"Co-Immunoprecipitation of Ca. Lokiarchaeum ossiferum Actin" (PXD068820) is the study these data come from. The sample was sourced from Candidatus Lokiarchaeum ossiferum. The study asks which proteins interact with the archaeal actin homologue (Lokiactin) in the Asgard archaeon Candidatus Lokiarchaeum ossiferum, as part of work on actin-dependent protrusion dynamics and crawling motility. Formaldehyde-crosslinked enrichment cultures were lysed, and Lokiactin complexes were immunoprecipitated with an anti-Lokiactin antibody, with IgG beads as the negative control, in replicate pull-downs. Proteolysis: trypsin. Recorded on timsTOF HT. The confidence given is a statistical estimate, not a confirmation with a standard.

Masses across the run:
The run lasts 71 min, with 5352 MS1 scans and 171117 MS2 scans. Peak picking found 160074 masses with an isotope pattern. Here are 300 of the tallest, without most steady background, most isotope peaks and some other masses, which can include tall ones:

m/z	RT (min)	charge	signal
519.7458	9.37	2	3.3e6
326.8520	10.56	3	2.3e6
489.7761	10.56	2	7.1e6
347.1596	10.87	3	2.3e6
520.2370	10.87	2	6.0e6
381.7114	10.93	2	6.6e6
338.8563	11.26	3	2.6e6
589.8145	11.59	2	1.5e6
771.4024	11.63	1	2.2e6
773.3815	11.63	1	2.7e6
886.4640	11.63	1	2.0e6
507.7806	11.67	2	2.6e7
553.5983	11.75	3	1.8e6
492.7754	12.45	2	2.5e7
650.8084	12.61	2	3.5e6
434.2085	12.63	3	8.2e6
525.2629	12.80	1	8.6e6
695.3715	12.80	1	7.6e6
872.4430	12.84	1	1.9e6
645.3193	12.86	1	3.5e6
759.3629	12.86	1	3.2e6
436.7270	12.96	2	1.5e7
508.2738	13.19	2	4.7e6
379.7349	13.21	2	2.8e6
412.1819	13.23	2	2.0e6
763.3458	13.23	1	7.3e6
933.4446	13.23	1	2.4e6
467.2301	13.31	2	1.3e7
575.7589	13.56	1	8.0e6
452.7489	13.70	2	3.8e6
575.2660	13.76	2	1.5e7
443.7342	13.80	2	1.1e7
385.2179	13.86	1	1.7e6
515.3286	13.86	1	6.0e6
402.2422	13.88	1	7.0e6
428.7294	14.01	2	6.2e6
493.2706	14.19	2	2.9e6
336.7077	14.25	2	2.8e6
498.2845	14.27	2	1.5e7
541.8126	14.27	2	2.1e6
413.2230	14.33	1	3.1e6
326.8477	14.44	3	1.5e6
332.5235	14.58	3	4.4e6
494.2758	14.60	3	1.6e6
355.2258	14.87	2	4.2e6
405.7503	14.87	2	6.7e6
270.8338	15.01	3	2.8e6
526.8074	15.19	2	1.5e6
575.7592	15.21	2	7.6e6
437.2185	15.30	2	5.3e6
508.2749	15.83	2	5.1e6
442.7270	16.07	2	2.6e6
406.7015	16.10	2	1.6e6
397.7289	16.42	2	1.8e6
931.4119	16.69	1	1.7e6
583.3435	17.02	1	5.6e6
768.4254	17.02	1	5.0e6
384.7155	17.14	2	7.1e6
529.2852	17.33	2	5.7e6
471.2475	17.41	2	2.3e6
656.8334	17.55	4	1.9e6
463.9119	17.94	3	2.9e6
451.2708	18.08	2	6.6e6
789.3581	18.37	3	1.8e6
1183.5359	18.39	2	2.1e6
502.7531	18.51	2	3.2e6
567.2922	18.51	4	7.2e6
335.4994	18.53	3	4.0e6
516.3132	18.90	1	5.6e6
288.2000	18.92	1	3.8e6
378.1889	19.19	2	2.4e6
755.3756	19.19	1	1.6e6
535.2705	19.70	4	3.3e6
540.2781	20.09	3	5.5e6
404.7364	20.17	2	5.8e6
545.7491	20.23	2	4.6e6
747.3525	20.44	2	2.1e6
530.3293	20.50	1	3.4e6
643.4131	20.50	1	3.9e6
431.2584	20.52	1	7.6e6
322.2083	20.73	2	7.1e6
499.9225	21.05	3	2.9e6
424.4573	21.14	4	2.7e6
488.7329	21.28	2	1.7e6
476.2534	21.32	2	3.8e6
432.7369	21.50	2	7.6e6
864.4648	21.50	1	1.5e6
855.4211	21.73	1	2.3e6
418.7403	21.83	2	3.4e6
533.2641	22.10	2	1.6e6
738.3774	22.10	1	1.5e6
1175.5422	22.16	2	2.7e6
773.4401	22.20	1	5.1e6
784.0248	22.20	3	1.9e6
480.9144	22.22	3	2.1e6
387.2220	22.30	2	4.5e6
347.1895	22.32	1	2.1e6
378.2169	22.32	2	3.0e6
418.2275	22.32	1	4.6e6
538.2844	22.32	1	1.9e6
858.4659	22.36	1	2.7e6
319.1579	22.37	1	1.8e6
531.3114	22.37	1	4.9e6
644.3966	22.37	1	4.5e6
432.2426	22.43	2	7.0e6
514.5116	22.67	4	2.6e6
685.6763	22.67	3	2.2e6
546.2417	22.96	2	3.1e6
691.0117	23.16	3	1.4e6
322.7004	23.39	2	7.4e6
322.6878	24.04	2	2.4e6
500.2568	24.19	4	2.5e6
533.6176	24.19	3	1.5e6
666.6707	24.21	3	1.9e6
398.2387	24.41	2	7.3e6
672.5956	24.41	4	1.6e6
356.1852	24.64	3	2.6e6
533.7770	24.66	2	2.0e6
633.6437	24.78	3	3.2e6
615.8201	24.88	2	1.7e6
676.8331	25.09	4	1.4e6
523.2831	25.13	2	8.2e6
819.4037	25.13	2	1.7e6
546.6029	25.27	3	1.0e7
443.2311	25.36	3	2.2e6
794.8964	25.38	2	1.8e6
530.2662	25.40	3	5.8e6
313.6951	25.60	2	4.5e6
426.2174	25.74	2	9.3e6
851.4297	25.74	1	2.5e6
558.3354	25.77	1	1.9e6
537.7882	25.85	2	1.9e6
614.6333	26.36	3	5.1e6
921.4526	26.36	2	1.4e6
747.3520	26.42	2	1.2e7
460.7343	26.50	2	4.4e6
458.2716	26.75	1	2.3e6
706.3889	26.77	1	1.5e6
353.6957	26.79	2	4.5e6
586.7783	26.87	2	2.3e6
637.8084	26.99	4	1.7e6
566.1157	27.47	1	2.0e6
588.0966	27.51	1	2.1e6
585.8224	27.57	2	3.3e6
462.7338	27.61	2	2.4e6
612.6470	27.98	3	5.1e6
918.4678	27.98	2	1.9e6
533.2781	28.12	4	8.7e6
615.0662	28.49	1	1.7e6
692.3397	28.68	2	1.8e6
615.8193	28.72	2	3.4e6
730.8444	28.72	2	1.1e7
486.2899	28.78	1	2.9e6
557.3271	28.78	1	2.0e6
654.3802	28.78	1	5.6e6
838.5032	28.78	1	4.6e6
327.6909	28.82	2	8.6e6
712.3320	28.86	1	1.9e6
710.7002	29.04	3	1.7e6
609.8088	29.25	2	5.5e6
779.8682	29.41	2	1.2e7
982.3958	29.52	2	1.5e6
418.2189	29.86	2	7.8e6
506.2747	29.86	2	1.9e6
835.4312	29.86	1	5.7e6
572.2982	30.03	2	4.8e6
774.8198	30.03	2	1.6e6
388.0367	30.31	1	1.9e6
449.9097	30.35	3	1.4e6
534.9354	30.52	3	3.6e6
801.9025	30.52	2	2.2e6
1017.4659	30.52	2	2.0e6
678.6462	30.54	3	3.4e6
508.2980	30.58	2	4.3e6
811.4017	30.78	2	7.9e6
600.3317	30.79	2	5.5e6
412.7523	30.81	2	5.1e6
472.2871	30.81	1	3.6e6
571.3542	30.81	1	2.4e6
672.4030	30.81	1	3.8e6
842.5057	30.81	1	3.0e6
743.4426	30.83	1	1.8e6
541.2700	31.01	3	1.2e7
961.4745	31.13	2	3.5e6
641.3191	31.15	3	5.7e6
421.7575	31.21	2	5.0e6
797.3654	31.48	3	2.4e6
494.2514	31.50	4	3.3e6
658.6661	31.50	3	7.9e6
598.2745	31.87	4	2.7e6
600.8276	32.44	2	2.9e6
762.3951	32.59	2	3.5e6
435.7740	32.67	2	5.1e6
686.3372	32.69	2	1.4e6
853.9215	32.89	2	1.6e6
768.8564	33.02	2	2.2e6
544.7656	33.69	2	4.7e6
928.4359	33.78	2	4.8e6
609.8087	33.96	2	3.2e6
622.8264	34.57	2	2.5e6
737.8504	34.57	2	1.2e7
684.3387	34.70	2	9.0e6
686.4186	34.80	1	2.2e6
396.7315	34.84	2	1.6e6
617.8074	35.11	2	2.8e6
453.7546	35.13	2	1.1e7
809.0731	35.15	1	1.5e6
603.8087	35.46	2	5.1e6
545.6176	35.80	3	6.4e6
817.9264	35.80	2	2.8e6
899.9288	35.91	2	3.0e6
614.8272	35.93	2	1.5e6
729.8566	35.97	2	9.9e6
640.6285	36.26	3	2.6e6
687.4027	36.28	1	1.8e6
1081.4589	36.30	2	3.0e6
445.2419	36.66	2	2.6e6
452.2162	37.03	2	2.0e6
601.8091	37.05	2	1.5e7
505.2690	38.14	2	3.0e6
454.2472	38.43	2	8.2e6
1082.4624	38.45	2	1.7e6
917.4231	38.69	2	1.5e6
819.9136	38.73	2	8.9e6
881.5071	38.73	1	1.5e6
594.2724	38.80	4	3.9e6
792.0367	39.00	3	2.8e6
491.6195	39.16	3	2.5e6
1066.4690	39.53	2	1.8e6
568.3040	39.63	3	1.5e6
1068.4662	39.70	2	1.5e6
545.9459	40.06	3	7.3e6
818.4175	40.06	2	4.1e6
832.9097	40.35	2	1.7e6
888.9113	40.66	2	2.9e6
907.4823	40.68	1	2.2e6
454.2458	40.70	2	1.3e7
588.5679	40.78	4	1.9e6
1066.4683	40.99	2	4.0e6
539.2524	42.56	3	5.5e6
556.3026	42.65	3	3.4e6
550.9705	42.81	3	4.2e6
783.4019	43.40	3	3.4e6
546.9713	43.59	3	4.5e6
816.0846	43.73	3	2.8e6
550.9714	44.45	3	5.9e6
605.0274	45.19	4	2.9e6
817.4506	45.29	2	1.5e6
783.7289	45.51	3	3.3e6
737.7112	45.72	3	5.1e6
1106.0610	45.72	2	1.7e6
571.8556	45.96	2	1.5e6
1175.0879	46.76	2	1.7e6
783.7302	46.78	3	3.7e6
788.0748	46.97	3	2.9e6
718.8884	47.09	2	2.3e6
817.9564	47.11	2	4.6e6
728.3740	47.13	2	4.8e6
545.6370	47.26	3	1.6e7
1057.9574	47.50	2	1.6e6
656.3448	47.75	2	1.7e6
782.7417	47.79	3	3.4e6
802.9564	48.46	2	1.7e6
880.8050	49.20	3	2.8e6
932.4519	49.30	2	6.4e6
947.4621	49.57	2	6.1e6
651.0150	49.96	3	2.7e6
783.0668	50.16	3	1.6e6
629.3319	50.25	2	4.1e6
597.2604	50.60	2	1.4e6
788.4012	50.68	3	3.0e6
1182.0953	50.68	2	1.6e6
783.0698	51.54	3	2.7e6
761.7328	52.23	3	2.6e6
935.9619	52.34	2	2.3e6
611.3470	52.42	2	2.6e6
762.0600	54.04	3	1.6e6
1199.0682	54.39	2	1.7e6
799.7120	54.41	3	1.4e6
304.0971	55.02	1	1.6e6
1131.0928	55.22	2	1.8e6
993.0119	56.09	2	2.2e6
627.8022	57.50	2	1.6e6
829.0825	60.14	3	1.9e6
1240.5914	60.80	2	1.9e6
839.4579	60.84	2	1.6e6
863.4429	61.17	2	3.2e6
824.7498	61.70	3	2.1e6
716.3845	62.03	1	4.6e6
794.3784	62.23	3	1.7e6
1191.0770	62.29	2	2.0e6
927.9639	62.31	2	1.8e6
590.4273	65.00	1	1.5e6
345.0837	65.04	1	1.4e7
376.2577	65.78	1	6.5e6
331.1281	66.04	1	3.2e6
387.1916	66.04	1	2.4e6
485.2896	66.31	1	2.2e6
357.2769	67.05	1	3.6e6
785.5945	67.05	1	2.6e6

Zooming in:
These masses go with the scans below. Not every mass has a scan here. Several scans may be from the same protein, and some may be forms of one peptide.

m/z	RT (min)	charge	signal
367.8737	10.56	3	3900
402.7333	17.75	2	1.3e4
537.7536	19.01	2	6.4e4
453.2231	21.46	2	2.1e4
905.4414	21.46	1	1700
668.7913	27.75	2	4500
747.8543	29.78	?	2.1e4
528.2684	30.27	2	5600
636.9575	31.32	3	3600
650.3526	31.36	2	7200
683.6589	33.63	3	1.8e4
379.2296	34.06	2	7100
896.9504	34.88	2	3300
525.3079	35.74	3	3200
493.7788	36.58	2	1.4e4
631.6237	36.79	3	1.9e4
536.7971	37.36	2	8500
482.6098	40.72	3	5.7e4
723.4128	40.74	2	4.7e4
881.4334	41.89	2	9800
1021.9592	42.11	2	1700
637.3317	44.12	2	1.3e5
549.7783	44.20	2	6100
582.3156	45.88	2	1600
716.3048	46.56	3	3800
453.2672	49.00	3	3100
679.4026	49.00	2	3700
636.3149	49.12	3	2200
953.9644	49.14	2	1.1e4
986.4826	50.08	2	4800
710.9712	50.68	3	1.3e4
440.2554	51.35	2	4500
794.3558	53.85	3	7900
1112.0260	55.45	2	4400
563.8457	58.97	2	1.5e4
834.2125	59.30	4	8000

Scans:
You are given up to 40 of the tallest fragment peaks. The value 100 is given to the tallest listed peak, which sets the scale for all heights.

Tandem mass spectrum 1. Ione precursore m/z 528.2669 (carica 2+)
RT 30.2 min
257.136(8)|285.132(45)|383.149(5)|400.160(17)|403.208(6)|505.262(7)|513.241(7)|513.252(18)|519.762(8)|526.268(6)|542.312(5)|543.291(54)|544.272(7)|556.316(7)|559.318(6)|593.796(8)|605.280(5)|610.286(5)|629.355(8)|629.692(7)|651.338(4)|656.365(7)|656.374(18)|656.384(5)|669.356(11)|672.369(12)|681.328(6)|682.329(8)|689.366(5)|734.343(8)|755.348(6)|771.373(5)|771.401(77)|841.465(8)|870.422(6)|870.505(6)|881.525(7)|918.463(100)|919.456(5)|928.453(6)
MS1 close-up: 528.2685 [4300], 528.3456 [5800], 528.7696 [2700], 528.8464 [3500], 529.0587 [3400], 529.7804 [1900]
Annotation: a2 = 257.136, b2 = 285.132, b3 = 400.160, b4 = 513.241, parent-NH3^2+ = 519.762, y5-NH3 = 526.268, y5 = 543.291, y6 = 656.374, b6 = 681.328, y7 = 771.401, y8 = 918.463
Putative peptide: HFDLPAAER - firm
From: Branched-chain-amino-acid transaminase (NEF87_001447, A0ABY6HQJ4)

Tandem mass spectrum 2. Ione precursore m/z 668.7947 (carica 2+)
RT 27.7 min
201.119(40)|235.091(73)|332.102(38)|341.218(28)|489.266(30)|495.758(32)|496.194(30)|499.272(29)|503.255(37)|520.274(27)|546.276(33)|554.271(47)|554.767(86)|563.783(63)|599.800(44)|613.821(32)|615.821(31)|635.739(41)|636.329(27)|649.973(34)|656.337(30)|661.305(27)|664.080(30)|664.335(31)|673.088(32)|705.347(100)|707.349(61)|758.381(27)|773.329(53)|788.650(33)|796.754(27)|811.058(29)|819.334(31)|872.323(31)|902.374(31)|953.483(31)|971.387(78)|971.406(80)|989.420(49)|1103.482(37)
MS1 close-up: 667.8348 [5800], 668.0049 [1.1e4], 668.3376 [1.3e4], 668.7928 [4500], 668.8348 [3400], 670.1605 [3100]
Annotation: y2 = 235.091, b3 = 341.218, b7 = 773.329, b8 = 902.374, b9-H2O = 971.387
Putative peptide: LVQDDSDESITD - good
From: Uncharacterized protein (NEF87_004256, A0ABY6HZF6)

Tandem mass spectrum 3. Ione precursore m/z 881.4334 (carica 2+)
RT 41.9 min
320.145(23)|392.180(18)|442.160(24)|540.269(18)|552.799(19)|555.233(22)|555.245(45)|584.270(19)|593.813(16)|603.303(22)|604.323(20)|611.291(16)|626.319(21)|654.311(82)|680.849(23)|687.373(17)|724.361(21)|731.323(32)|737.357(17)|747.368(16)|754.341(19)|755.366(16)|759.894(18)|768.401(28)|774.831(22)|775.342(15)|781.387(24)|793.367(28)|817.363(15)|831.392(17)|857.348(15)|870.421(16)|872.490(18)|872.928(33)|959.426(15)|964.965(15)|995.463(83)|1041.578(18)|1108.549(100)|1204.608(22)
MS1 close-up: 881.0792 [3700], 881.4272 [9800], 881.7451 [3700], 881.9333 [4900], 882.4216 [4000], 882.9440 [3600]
Annotation: internal DYL = 392.180, b3 = 442.160, b4 = 555.245, a5 = 626.319, b5 = 654.311, y8 = 793.367, y10 = 995.463, y11 = 1108.549
Putative peptide: YDYLVITTGGQSSTEK - good
From: Coenzyme A disulfide reductase (NEF87_000370, A0ABY6HKP4)

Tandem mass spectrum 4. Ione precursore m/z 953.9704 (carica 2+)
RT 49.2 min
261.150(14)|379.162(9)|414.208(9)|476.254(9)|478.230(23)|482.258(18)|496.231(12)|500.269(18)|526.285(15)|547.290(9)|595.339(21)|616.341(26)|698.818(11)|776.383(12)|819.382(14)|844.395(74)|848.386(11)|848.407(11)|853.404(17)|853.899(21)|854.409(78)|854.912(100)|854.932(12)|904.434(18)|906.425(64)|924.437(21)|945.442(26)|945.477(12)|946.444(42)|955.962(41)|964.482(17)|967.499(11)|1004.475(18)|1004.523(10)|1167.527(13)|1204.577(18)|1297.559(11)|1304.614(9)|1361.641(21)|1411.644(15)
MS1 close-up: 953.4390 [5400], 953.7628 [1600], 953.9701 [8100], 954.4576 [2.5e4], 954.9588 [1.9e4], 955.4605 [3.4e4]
Annotation: y6 = 616.341, y7 = 776.383, b8 = 819.382, y9 = 904.434, parent-NH3^2+ = 945.442, y13 = 1304.614, y14 = 1361.641
Putative peptide: VLDFAGTDLAGAC(cam)GLANNK - good
From: Translation initiation factor 6 (eif6, A0ABY6HMY7)

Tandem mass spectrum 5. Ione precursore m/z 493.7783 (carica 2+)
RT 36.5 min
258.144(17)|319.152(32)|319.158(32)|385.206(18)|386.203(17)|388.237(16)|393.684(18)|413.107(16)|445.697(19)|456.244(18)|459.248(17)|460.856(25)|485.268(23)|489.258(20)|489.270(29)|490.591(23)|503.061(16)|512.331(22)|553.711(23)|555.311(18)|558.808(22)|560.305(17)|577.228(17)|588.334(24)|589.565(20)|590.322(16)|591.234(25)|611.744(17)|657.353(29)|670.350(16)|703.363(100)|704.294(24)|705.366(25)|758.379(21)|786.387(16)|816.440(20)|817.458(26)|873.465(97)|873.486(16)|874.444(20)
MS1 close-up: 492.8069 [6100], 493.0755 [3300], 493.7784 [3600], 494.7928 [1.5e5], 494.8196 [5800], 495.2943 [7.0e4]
Annotation: y3 = 319.158, internal GIDV = 385.206, parent-NH3^2+ = 485.268, y5 = 489.270, y6 = 588.334, y7 = 703.363, y8 = 816.440, y9 = 873.465
Putative peptide: IGIDVAVN(deam)GK - good
From: Solute-binding protein family 5 domain-containing protein (NEF87_002286, A0ABY6HR69)

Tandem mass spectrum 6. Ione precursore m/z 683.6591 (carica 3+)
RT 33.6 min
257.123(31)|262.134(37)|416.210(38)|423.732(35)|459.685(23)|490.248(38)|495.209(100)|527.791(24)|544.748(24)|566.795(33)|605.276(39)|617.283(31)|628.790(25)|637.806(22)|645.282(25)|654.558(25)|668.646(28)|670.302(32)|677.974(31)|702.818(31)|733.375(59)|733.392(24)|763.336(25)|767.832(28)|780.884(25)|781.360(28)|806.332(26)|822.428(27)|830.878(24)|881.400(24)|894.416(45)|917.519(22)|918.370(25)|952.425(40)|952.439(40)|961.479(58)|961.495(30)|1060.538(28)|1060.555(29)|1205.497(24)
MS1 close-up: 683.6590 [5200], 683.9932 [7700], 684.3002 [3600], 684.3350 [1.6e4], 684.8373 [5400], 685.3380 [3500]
Annotation: b3 = 416.210, y7^2+ = 423.732, b7^2+ = 459.685, y4 = 490.248, b8^2+ = 495.209, b9^2+ = 544.748, y5 = 605.276, parent-NH3^3+ = 677.974, y6 = 733.375, b15^2+ = 894.416, b7 = 918.370, y8 = 961.479, y9 = 1060.555
Putative peptide: RVC(cam)PMC(cam)NAVDIKDVEDK - firm
From: Chromosome partition protein Smc (NEF87_004941, A0ABY6HYP9)

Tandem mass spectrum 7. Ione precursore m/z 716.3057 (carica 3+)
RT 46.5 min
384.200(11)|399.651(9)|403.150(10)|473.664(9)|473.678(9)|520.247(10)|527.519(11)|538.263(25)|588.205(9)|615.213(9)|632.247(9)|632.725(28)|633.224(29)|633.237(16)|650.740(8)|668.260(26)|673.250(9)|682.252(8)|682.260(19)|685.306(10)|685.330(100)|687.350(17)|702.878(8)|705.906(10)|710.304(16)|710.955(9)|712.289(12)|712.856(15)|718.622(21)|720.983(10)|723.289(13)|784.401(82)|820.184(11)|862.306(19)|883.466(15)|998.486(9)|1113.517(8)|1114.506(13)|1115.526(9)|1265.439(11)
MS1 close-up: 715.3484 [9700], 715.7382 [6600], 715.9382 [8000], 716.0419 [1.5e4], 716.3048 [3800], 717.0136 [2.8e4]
Annotation: y4-H2O = 520.247, y4 = 538.263, b11^2+ = 632.725, b11^2+ iso1 = 633.224, b12-H2O^2+ = 673.250, b12^2+ = 682.260, y5 = 685.330, parent-H2O^3+ = 710.304, y6 = 784.401, b7 = 862.306, y7 = 883.466, y8 = 998.486, y9 = 1113.517
Putative peptide: FHDGEEM(ox)TADDVVFTFDR - good
From: Solute-binding protein family 5 domain-containing protein (NEF87_002286, A0ABY6HR69)

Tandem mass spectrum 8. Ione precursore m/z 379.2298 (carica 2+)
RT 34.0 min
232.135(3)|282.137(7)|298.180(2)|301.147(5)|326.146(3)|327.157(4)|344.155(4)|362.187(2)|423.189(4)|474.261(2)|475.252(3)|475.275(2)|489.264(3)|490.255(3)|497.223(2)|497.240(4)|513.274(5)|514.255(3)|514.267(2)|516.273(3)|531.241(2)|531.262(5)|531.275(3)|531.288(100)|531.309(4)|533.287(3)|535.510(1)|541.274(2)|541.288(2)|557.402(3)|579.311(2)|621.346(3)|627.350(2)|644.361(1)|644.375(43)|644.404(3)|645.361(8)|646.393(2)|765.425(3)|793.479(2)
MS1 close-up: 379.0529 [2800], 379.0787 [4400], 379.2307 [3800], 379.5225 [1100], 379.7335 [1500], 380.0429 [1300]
Annotation: y3-NH3 = 344.155, y4 = 474.261, y5-H2O = 513.274, y5-NH3 = 514.267, y5 = 531.288, y6-NH3 = 627.350, y6 = 644.375
Putative peptide: ILGLEGR - good
From: Aspartate carbamoyltransferase regulatory chain (pyrI, A0ABY6HV22)

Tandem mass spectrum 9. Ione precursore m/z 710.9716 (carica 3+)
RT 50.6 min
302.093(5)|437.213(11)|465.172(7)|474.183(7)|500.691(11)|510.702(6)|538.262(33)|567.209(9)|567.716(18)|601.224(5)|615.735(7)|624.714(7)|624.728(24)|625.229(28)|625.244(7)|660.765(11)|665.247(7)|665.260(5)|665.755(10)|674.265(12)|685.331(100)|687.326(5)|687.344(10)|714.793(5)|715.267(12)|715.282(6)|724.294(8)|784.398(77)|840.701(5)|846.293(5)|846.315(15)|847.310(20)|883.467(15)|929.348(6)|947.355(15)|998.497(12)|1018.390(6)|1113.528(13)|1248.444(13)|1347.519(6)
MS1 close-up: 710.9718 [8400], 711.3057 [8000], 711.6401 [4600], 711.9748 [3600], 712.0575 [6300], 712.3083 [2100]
Against scan 7, this peptide measures about 16.00 Da lighter. The peaks in common include that scan's y4, y5, y6, y7, y8 and y9. Shifted by that mass, divided by the ion's charge: that scan's b7 to 846.315, b11^2+ to 624.728, b12^2+ to 674.265.
Annotation: y3 = 437.213, b8-H2O^2+ = 465.172, b8^2+ = 474.183, b9-H2O^2+ = 500.691, y4 = 538.262, b10^2+ = 567.209, b11^2+ = 624.728, b11^2+ iso1 = 625.229, b12-H2O^2+ = 665.260, b12^2+ = 674.265, y5 = 685.331, b13-H2O^2+ = 714.793, b6 = 715.267, y6 = 784.398, b7 = 846.315, y7 = 883.467, b8-H2O = 929.348, b8 = 947.355, y8 = 998.497, b9 = 1018.390, y9 = 1113.528, b11 = 1248.444, b12 = 1347.519
Putative peptide: FHDGEEMTADDVVFTFDR - firm
From: Solute-binding protein family 5 domain-containing protein (NEF87_002286, A0ABY6HR69)

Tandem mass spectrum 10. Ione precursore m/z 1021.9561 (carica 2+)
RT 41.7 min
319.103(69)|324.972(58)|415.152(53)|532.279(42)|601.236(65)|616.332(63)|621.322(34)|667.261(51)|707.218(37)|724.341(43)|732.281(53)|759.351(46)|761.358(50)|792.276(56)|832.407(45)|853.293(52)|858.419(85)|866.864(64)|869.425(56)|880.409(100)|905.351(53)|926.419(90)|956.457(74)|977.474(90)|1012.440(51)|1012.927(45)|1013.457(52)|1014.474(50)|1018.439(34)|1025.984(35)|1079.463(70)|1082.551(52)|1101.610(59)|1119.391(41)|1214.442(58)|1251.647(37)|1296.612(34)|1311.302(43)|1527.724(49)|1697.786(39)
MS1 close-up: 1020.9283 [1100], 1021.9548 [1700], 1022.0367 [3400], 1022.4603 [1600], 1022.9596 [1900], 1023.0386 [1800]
Annotation: no assignments
Putative peptide: no reliable match

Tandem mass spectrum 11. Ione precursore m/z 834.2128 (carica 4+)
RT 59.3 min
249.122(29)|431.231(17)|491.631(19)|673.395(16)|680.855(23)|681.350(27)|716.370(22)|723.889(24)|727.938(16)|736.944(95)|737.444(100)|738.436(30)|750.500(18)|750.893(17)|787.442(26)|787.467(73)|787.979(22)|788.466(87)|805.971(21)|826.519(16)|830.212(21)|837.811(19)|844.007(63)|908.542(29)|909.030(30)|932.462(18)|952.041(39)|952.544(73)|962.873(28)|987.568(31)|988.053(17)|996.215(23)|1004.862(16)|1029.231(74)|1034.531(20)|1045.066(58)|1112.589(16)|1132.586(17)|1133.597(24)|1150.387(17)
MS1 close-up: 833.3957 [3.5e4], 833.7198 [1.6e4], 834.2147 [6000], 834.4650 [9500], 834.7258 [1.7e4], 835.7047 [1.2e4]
Annotation: b2 = 249.122, b4-H2O = 431.231, b12^2+ = 680.855, b13^2+ = 716.370, y17^2+ = 952.041, y17^2+ iso1 = 952.544, y18^2+ = 987.568, y28^3+ = 1029.231, y19^2+ = 1045.066, b10 = 1132.586, b10 iso1 = 1133.597
Putative peptide: TFTVTEKPEVIDARELTPAVTTYKLVINGK - tentative

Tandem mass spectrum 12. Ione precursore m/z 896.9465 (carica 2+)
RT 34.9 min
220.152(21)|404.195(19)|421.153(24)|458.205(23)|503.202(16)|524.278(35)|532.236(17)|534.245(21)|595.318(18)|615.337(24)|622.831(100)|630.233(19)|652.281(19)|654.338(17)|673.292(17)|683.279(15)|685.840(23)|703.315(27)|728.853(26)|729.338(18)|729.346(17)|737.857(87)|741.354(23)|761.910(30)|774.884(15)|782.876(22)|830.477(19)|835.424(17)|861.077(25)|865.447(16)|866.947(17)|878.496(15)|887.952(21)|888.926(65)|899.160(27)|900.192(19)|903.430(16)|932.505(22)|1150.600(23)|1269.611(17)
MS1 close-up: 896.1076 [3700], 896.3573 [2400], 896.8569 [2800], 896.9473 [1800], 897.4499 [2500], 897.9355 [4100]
Annotation: y4 = 524.278, y5 = 595.318, b12^2+ = 685.840, b13-H2O^2+ = 741.354, parent-H2O^2+ = 887.952, y8-NH3 = 903.430, b11 = 1269.611
Putative peptide: C(cam)ITNVEREPVATEFK - tentative
From: Aspartate carbamoyltransferase regulatory chain (pyrI, A0ABY6HV22), if the peptide is right

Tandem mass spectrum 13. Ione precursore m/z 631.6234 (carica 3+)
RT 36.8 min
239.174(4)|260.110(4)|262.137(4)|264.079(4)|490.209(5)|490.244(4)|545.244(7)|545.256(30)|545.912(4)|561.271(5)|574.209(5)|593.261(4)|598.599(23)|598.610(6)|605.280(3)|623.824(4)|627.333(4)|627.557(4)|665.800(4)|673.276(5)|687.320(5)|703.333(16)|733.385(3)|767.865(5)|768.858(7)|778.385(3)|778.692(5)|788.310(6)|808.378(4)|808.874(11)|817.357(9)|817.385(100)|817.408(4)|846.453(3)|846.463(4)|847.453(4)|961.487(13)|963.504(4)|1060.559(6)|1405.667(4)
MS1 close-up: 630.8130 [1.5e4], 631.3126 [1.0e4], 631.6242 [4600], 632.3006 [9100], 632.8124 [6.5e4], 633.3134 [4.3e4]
Compared with scan 6, this peptide measures about 156.11 Da lighter. The peaks in common include that scan's y4, y5, y6, y8 and y9. Shifted by that mass: scan 6's b3 to 260.110 (b2 here).
Annotation: b2 = 260.110, y2 = 262.137, y4 = 490.244, y14^3+ = 545.256, internal PMC(cam)NA = 574.209, y15^3+ = 598.599, y5 = 605.280, y12^2+ = 703.333, y6 = 733.385, y13^2+ = 768.858, y14-H2O^2+ = 808.378, y14-NH3^2+ = 808.874, y14^2+ = 817.385, y7 = 846.453, y8 = 961.487, y9 = 1060.559, y12 = 1405.667
Putative peptide: VC(cam)PMC(cam)NAVDIKDVEDK - firm
From: Chromosome partition protein Smc (NEF87_004941, A0ABY6HYP9)

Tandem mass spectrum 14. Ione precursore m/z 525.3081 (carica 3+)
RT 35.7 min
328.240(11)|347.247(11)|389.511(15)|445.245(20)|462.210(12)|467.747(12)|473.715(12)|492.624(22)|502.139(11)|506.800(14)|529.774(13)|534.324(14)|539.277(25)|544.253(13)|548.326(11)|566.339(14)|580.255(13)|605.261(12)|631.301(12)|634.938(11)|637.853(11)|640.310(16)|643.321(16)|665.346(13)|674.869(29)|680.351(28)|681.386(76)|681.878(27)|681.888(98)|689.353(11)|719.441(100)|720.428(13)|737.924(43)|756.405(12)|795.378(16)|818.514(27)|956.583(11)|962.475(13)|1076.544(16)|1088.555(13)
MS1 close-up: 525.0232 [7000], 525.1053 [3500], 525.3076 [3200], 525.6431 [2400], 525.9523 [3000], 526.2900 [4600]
Annotation: b4-H2O = 445.245, y9^2+ = 506.800, y12^2+ = 681.386, y12^2+ iso1 = 681.888, y6 = 719.441, y13^2+ = 737.924, b7 = 756.405, y7 = 818.514
Putative peptide: VLSYVGHVPLYAKK - good
From: Chromosome partition protein Smc (NEF87_004941, A0ABY6HYP9)

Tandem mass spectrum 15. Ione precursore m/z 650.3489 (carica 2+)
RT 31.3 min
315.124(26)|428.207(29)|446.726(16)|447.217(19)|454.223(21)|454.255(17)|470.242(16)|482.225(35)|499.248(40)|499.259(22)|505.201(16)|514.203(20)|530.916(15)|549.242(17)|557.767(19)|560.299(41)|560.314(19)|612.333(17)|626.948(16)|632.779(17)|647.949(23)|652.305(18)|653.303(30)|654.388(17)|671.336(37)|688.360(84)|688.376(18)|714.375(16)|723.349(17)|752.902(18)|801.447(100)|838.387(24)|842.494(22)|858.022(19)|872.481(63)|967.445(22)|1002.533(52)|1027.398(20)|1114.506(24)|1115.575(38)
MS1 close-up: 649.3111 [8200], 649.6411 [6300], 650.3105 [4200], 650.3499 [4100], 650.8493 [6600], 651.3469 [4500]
Annotation: b4 = 428.207, y4 = 447.217, b5-NH3 = 482.225, b5 = 499.248, y5 = 560.299, b6 = 612.333, y6-NH3 = 671.336, y6 = 688.360, y7 = 801.447, y8 = 872.481, y10 = 1115.575
Putative peptide: LANEAIQLDQGK - firm
From: Cell division protein C (NEF87_001466, A0ABY6HRJ4)

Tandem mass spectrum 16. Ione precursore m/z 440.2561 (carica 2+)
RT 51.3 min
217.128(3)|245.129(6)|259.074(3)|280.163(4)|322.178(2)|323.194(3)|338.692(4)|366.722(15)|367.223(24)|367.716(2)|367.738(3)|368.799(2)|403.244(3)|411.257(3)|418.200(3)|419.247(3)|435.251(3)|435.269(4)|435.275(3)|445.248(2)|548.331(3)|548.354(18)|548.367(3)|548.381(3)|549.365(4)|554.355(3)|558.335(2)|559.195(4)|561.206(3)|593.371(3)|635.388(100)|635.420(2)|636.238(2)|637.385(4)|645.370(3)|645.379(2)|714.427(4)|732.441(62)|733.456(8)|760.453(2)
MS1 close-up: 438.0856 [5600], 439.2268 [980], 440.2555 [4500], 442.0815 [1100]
Annotation: b2 = 245.129, y6^2+ = 366.722, internal PSLI = 411.257, y3 = 435.269, b4 = 445.248, y4 = 548.354, b5 = 558.335, y5 = 635.388, y6-H2O = 714.427, y6 = 732.441
Putative peptide: FPSLIFR - firm
From: Nucleoside kinase (NEF87_002670, A0ABY6HSI6)

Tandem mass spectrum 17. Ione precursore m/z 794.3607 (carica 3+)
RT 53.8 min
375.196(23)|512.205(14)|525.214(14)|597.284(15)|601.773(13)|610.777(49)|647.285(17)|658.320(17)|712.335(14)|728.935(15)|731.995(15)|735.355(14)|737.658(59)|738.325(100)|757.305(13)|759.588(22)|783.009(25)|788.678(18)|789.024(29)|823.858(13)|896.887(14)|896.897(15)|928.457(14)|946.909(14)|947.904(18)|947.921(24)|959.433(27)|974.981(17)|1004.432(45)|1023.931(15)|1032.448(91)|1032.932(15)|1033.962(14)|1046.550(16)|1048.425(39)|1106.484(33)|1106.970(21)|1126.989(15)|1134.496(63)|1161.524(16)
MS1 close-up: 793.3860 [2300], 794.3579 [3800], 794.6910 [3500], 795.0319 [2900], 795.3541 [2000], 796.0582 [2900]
Annotation: b4 = 375.196, b11-H2O^2+ = 601.773, b11^2+ = 610.777, b12-H2O^2+ = 658.320, parent-NH3^3+ = 788.678, y15^2+ = 946.909, y17-NH3^2+ = 1023.931, y17^2+ = 1032.448, y8 = 1048.425, y19^2+ = 1134.496, y9 = 1161.524
Putative peptide: LGFGNTFTNHMLYMEYDEAK - good
From: Branched-chain-amino-acid transaminase (NEF87_001447, A0ABY6HQJ4)

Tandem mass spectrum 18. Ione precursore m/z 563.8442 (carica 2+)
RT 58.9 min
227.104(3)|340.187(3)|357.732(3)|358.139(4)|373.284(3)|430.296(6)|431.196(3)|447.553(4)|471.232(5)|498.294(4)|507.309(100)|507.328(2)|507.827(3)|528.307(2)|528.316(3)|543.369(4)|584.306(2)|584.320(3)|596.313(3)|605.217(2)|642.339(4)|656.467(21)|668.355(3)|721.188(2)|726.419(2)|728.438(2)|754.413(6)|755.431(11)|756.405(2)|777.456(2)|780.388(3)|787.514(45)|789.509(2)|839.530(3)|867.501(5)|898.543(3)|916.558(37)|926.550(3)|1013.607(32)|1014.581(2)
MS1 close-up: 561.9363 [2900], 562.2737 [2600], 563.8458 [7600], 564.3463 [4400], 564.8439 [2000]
Annotation: internal PE = 227.104, b3 = 340.187, y3 = 373.284, y4 = 430.296, b4 = 471.232, y9-H2O^2+ = 498.294, y9^2+ = 507.309, b5 = 584.306, y6 = 656.467, a7 = 726.419, b7 = 754.413, y7 = 787.514, b8 = 867.501, y8-H2O = 898.543, y8 = 916.558, y9 = 1013.607
Putative peptide: IPEMILGIIK - firm
From: Aspartate carbamoyltransferase regulatory chain (pyrI, A0ABY6HV22)

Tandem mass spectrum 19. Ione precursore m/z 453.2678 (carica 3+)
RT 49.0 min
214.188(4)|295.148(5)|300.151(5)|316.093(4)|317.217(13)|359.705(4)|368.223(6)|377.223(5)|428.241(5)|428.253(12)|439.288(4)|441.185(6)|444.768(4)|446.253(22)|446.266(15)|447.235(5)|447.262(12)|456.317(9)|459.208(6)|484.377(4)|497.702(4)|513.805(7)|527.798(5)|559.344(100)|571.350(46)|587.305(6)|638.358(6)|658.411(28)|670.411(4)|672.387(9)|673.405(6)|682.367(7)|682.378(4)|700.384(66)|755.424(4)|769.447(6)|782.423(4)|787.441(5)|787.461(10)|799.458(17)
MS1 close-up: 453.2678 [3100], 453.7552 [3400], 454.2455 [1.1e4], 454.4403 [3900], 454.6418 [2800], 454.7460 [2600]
Annotation: a2 = 214.188, y3 = 317.217, y4-H2O = 428.253, b4-NH3 = 439.288, y4 = 446.266, parent-H2O^3+ = 447.262, b4 = 456.317, internal TIDE = 459.208, y5 = 559.344, b5 = 571.350, y6 = 658.411, a6 = 672.387, b6-H2O = 682.378, b6 = 700.384, y7-H2O = 769.447, b7-NH3 = 782.423, y7 = 787.461, b7 = 799.458
Putative peptide: KITIDEVIEGIK - firm
From: Branched-chain-amino-acid transaminase (NEF87_001447, A0ABY6HQJ4)

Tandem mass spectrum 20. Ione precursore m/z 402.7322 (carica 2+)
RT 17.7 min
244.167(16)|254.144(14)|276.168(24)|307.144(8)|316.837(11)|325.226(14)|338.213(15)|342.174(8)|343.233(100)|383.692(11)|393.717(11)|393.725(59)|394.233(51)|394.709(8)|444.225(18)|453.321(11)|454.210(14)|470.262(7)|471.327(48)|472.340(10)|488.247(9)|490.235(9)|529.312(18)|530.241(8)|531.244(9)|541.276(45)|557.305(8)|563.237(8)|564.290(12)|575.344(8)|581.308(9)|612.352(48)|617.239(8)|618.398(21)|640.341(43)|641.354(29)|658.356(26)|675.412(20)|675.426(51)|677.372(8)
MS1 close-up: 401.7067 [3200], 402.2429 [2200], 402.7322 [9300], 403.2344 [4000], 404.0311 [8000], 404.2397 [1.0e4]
Annotation: internal FK = 276.168, y6^2+ = 338.213, y3 = 343.233, parent-H2O^2+ = 393.725, b4-H2O = 444.225, y4-H2O = 453.321, y4 = 471.327, b5-H2O = 541.276, y5 = 618.398, b6-H2O = 640.341, b6 = 658.356, y6 = 675.412
Putative peptide: EGFKPVK - firm
From: Branched-chain-amino-acid transaminase (NEF87_001447, A0ABY6HQJ4)

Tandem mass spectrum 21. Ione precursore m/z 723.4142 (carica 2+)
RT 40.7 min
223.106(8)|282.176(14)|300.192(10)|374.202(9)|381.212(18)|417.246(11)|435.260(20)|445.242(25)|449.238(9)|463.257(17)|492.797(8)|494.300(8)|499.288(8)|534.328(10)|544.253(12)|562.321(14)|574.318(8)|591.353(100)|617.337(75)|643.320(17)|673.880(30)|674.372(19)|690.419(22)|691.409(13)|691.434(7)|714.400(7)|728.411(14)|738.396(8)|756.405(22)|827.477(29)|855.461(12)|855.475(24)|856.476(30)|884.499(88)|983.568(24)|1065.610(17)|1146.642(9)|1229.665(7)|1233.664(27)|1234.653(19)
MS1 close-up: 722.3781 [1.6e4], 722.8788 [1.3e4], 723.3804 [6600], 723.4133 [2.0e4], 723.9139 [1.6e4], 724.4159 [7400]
Compared with scan 14, this peptide measures about 128.09 Da lighter. The peaks in common include scan 14's b7. Shifted by that mass, divided by the ion's charge: scan 14's y6 to 591.353 (y5 here), y7 to 690.419 (y6 here), y12^2+ to 617.337 (y11^2+ here), y13^2+ to 673.880 (y12^2+ here).
Annotation: b3 = 300.192, y3 = 381.212, a4 = 435.260, b4-H2O = 445.242, b4 = 463.257, y4 = 494.300, a5 = 534.328, b5 = 562.321, y5-NH3 = 574.318, y5 = 591.353, y11^2+ = 617.337, y12^2+ = 673.880, y6 = 690.419, parent-H2O^2+ = 714.400, a7 = 728.411, b7-H2O = 738.396, b7 = 756.405, y7 = 827.477, b8 = 855.475, y8 = 884.499, y9 = 983.568, b10 = 1065.610, y10 = 1146.642, y11 = 1233.664
Putative peptide: VLSYVGHVPLYAK - firm
From: Chromosome partition protein Smc (NEF87_004941, A0ABY6HYP9)

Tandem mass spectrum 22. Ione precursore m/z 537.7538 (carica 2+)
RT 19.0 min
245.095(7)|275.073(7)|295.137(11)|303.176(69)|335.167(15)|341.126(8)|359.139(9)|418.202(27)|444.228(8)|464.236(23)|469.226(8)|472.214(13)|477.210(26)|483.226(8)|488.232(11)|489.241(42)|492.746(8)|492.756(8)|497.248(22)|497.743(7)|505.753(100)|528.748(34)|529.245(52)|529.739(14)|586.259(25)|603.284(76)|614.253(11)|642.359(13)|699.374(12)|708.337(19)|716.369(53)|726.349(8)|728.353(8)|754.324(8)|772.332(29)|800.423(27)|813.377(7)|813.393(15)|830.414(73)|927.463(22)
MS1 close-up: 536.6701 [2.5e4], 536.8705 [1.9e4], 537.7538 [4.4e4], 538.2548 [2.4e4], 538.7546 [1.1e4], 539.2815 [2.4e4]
Annotation: y2 = 303.176, y8-NH3^2+ = 472.214, parent-H2O^2+ = 528.748, parent-NH3^2+ = 529.245, y5 = 642.359, y6 = 699.374, b7-H2O = 754.324, b7 = 772.332, y7 = 800.423
Putative peptide: NC(cam)TGPEIQR - firm
From: Translation initiation factor 6 (eif6, A0ABY6HMY7)

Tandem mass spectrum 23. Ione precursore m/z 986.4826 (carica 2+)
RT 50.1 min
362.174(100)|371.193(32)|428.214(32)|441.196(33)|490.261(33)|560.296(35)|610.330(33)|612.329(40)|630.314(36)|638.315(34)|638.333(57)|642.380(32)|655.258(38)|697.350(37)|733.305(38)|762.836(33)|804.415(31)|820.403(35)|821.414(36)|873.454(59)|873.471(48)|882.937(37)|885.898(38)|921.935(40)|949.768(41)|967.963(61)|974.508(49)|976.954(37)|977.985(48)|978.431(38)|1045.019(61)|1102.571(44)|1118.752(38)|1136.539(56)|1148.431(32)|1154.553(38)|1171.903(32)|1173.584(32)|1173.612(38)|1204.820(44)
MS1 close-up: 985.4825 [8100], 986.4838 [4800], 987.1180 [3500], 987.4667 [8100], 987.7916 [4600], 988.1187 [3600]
Annotation: b3 = 362.174, b5 = 638.315, y8 = 873.471, y9 = 974.508, y10 = 1102.571, y11 = 1173.612
Putative peptide: VFDLYC(cam)AQTGIQEDIAK selected as M+1 - good
From: Coenzyme A disulfide reductase (NEF87_000370, A0ABY6HKP4)

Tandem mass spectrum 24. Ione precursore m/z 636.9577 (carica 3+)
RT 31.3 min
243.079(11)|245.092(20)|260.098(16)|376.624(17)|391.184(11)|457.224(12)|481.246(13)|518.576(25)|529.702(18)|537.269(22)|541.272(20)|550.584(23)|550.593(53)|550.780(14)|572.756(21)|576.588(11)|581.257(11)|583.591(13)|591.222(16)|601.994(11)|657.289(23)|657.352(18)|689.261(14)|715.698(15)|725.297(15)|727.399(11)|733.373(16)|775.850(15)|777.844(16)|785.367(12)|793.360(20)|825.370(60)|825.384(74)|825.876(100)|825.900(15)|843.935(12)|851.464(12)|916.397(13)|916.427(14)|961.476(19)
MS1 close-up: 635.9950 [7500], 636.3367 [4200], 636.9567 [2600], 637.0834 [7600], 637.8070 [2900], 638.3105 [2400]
Relative to scan 13, the neutral mass is about 16.00 Da heavier. The peaks in common include that scan's y6 and y8. Moved by the same mass, divided by the ion's charge: scan 13's y14^2+ to 825.384, y14^3+ to 550.593.
Annotation: y3 = 391.184, y8^2+ = 481.246, y14^3+ = 550.593, y6 = 733.373, y14^2+ = 825.384, y8 = 961.476
Putative peptide: VC(cam)PM(ox)C(cam)NAVDIKDVEDK - good
From: Chromosome partition protein Smc (NEF87_004941, A0ABY6HYP9)

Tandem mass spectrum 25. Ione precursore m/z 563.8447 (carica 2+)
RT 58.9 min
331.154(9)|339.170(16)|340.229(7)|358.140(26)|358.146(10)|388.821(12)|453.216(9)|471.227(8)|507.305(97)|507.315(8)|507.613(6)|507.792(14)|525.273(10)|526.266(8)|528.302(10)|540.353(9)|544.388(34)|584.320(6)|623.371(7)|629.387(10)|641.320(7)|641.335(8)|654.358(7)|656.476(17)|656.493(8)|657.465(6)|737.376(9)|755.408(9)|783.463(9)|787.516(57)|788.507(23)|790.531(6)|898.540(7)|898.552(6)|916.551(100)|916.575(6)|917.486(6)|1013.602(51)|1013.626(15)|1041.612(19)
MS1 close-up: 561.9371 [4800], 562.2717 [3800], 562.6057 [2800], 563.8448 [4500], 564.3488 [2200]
The same precursor as scan 18 and at about the same time. Recurring here: that scan's b4, b5, y6, y7, y8, y9 and y9^2+.
Annotation: internal PEM = 358.140, b4-H2O = 453.216, b4 = 471.227, y9^2+ = 507.305, b5 = 584.320, internal PEMILG = 641.335, y6 = 656.476, y7 = 787.516, y8-H2O = 898.540, y8 = 916.551, y9 = 1013.602
Putative peptide: IPEMILGIIK - firm
From: Aspartate carbamoyltransferase regulatory chain (pyrI, A0ABY6HV22)

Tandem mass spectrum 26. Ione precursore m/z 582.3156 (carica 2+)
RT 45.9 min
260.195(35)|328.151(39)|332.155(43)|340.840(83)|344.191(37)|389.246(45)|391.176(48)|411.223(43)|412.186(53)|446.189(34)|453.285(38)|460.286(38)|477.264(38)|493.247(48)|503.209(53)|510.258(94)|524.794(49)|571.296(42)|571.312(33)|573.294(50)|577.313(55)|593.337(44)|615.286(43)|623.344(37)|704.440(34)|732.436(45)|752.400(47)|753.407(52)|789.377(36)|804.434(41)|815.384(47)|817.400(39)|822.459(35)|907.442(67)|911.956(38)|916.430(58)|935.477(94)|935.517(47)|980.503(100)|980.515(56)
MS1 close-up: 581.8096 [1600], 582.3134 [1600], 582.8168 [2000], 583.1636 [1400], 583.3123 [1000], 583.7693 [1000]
Annotation: y9^2+ = 524.794, parent-NH3^2+ = 573.294, y5 = 593.337, y8 = 935.477
Putative peptide: NLDNLMTLTK selected as M+1 - fair
From: Coenzyme A disulfide reductase (NEF87_000370, A0ABY6HKP4), if the peptide is right

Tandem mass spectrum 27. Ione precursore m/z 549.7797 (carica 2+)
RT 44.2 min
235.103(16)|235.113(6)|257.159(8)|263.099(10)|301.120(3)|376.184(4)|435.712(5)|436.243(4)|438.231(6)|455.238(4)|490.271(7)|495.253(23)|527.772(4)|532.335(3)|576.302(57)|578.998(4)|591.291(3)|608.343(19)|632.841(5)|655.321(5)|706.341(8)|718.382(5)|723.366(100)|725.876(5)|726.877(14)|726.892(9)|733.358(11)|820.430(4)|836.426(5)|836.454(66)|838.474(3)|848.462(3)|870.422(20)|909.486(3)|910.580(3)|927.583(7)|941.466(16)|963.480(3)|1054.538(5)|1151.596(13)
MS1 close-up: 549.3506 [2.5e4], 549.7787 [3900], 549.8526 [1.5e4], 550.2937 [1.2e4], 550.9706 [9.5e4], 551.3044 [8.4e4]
Annotation: a2 = 235.103, y2-H2O = 257.159, b2 = 263.099, b3 = 376.184, y3 = 438.231, y4 = 495.253, y5 = 608.343, y6-NH3 = 706.341, y6 = 723.366, y7 = 836.454
Putative peptide: DFIDLGYQK - firm
From: Nucleoside kinase (NEF87_002670, A0ABY6HSI6)

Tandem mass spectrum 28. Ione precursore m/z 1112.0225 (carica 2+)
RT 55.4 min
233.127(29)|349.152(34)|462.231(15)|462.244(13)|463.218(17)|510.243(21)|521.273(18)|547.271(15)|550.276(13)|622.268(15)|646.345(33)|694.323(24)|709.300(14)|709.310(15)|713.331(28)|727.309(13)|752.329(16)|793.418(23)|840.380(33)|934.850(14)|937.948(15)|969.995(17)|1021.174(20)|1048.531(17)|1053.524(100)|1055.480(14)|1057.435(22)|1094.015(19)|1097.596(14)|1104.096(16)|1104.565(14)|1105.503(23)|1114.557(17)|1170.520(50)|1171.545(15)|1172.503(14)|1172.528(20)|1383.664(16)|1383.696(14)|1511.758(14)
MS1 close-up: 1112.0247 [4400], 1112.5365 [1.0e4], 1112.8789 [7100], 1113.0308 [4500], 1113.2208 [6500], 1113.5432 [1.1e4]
Annotation: b3 = 349.152, b4 = 462.231, internal IPYF = 521.273, y5 = 547.271, y6 = 646.345, b6-H2O = 694.323, b7-NH3 = 752.329, y7 = 793.418, b8 = 840.380, y17^2+ = 937.948, y9 = 1053.524, b10 = 1057.435, b11 = 1170.520, y12 = 1383.664
Putative peptide: GQYISYGAC(cam)GIPYFVADDVK - good
From: Coenzyme A disulfide reductase (NEF87_000370, A0ABY6HKP4)

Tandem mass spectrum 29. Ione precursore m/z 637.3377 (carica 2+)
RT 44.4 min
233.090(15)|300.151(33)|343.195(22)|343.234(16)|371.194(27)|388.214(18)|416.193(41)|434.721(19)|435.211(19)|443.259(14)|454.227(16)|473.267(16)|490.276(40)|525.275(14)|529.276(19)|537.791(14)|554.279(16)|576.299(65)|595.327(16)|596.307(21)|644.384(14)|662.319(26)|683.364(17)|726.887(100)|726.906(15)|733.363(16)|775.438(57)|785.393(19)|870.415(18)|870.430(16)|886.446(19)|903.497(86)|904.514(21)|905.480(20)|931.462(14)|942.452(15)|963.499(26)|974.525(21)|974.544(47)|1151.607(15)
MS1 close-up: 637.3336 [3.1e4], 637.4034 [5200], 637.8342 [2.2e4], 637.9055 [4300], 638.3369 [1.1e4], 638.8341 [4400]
Annotation: b3 = 300.151, a4 = 343.195, y3 = 343.234, b4 = 371.194, y7 = 775.438, y8 = 903.497, b9 = 931.462, y9 = 974.525
Putative peptide: GELAQMTSIVPK - good / GEIAQMTSIVPK - speculative
Mass alone cannot separate the I and L versions.
From: Solute-binding protein family 5 domain-containing protein (NEF87_002286, A0ABY6HR69)

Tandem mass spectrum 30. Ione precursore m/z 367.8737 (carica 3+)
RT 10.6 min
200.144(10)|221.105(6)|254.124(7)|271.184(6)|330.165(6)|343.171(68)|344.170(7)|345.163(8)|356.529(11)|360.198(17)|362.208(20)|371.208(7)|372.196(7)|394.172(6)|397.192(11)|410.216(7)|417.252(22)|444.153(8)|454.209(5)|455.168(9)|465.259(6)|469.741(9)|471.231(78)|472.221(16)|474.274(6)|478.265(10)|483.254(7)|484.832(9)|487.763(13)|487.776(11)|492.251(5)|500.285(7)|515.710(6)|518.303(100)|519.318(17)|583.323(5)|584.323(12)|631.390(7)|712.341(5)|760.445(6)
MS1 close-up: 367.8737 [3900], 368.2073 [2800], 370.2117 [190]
Annotation: b3 = 343.171, internal TNR = 372.196, y3 = 417.252, b4-NH3 = 454.209, b8-NH3^2+ = 469.741, b4 = 471.231, b8^2+ = 478.265, y4-H2O = 500.285, y4 = 518.303, b5 = 584.323, y5 = 631.390
Putative peptide: RADQLTNRK - firm
From: Cell division protein C (NEF87_001466, A0ABY6HRJ4)

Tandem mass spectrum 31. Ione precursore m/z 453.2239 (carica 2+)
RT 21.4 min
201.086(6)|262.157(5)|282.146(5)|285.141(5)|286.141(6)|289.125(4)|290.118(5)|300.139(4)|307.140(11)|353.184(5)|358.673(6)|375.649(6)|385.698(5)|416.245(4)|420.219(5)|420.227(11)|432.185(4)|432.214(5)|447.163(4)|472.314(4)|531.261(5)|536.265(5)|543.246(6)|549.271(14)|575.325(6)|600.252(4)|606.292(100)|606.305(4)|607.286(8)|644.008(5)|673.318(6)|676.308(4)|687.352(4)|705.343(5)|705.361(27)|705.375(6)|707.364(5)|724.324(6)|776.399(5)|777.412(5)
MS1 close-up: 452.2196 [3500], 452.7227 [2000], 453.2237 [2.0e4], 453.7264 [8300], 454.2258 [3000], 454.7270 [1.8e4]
Annotation: b2 = 201.086, b3-H2O = 282.146, internal VGE = 286.141, y2-NH3 = 290.118, y2 = 307.140, y6^2+ = 353.184, y3 = 420.227, y4-H2O = 531.261, y4 = 549.271, y5 = 606.292, y6-H2O = 687.352, y6 = 705.361, y7 = 776.399
Putative peptide: EAVGELC(cam)K - firm
From: Solute-binding protein family 5 domain-containing protein (NEF87_002286, A0ABY6HR69)

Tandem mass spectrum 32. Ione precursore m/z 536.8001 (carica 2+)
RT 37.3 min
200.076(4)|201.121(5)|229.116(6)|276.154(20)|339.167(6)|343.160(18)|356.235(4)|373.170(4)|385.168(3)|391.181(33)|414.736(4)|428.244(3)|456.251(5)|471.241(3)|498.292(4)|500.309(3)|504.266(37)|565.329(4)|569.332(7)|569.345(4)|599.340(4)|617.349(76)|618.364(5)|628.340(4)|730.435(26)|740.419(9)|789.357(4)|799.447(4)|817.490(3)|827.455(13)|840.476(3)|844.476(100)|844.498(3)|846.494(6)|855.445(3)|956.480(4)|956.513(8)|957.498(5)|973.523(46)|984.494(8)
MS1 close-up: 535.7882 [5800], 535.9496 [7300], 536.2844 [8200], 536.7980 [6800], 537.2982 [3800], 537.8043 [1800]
Annotation: a2 = 201.121, b2 = 229.116, y2 = 276.154, b3 = 343.160, y3-H2O = 373.170, y3 = 391.181, b4 = 456.251, internal LLDE = 471.241, y4 = 504.266, b5 = 569.332, y5-H2O = 599.340, y5 = 617.349, y6 = 730.435, y7-NH3 = 827.455, y7 = 844.476, y8-NH3 = 956.480, y8 = 973.523
Putative peptide: VENILLDEK - firm
From: Aspartate carbamoyltransferase regulatory chain (pyrI, A0ABY6HV22)

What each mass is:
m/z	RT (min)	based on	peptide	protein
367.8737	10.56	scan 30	RADQLTNRK	Cell division protein C (A0ABY6HRJ4)
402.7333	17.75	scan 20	EGFKPVK	Branched-chain-amino-acid transaminase (A0ABY6HQJ4)
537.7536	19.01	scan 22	NC(cam)TGPEIQR	eif6
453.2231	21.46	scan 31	EAVGELC(cam)K	Solute-binding protein family 5 domain-containing protein (A0ABY6HR69)
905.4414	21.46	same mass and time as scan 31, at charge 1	EAVGELC(cam)K	Solute-binding protein family 5 domain-containing protein (A0ABY6HR69)
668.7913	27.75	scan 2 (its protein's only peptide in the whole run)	LVQDDSDESITD	Uncharacterized protein (A0ABY6HZF6) (rests on one peptide)
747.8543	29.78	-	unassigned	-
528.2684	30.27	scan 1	HFDLPAAER	Branched-chain-amino-acid transaminase (A0ABY6HQJ4)
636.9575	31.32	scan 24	VC(cam)PM(ox)C(cam)NAVDIKDVEDK	Chromosome partition protein Smc (A0ABY6HYP9)
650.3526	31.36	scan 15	LANEAIQLDQGK	Cell division protein C (A0ABY6HRJ4)
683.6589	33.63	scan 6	RVC(cam)PMC(cam)NAVDIKDVEDK	Chromosome partition protein Smc (A0ABY6HYP9)
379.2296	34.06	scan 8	ILGLEGR	pyrI
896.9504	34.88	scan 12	C(cam)ITNVEREPVATEFK (uncertain)	pyrI, if the peptide is right
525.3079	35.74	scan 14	VLSYVGHVPLYAKK	Chromosome partition protein Smc (A0ABY6HYP9)
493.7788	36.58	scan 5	IGIDVAVN(deam)GK	Solute-binding protein family 5 domain-containing protein (A0ABY6HR69)
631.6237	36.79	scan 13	VC(cam)PMC(cam)NAVDIKDVEDK	Chromosome partition protein Smc (A0ABY6HYP9)
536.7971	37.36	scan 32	VENILLDEK	pyrI
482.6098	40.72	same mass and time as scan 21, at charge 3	VLSYVGHVPLYAK	Chromosome partition protein Smc (A0ABY6HYP9)
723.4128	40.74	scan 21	VLSYVGHVPLYAK	Chromosome partition protein Smc (A0ABY6HYP9)
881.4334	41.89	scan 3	YDYLVITTGGQSSTEK	Coenzyme A disulfide reductase (A0ABY6HKP4)
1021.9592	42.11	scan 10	unassigned	-
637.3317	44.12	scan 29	GELAQMTSIVPK	Solute-binding protein family 5 domain-containing protein (A0ABY6HR69)
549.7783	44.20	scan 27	DFIDLGYQK	Nucleoside kinase (A0ABY6HSI6)
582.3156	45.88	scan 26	NLDNLMTLTK selected as M+1 (uncertain)	Coenzyme A disulfide reductase (A0ABY6HKP4), if the peptide is right
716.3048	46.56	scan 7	FHDGEEM(ox)TADDVVFTFDR	Solute-binding protein family 5 domain-containing protein (A0ABY6HR69)
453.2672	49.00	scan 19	KITIDEVIEGIK	Branched-chain-amino-acid transaminase (A0ABY6HQJ4)
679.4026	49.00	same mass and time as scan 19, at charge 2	KITIDEVIEGIK	Branched-chain-amino-acid transaminase (A0ABY6HQJ4)
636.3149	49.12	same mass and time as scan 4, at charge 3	VLDFAGTDLAGAC(cam)GLANNK	eif6
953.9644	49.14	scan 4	VLDFAGTDLAGAC(cam)GLANNK	eif6
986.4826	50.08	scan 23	VFDLYC(cam)AQTGIQEDIAK selected as M+1	Coenzyme A disulfide reductase (A0ABY6HKP4)
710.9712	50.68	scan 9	FHDGEEMTADDVVFTFDR	Solute-binding protein family 5 domain-containing protein (A0ABY6HR69)
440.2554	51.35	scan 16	FPSLIFR	Nucleoside kinase (A0ABY6HSI6)
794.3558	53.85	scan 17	LGFGNTFTNHMLYMEYDEAK	Branched-chain-amino-acid transaminase (A0ABY6HQJ4)
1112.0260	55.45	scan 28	GQYISYGAC(cam)GIPYFVADDVK	Coenzyme A disulfide reductase (A0ABY6HKP4)
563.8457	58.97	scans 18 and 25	IPEMILGIIK	pyrI
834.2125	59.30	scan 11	TFTVTEKPEVIDARELTPAVTTYKLVINGK (only a guess)	-

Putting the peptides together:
- Scans 1, 17, 19 and 20: 4 peptides of Branched-chain-amino-acid transaminase (NEF87_001447, A0ABY6HQJ4). These scans cover residues 21-40, 170-176 and 269-289 of its 356 residues.
- Scans 3, 23 and 28: 3 peptides of Coenzyme A disulfide reductase (NEF87_000370, A0ABY6HKP4). These scans cover residues 34-53, 105-120 and 336-352 of its 453 residues. Scan 26 may belong here too.
- Scans 4 and 22: 2 peptides of Translation initiation factor 6 (eif6, A0ABY6HMY7). These scans cover residues 138-156 and 208-216 of its 224 residues.
- Scans 5, 7, 9, 29 and 31: 4 peptides of Solute-binding protein family 5 domain-containing protein (NEF87_002286, A0ABY6HR69). These scans cover residues 114-131, 334-345, 414-421 and 427-436 of its 590 residues.
- Scans 6, 13, 14, 21 and 24: 4 peptides of Chromosome partition protein Smc (NEF87_004941, A0ABY6HYP9). These scans cover residues 362-378 and 381-394 of its 404 residues.
- Scans 8, 18, 25 and 32: 3 peptides of Aspartate carbamoyltransferase regulatory chain (pyrI, A0ABY6HV22). These scans cover residues 38-44, 70-78 and 108-117 of its 166 residues. Scan 12 may belong here too.
- Scans 15 and 30: 2 peptides of Cell division protein C (NEF87_001466, A0ABY6HRJ4). These scans cover residues 25-36 and 78-86 of its 416 residues.
- Scans 16 and 27: 2 peptides of Nucleoside kinase (NEF87_002670, A0ABY6HSI6). These scans cover residues 77-85 and 90-96 of its 322 residues.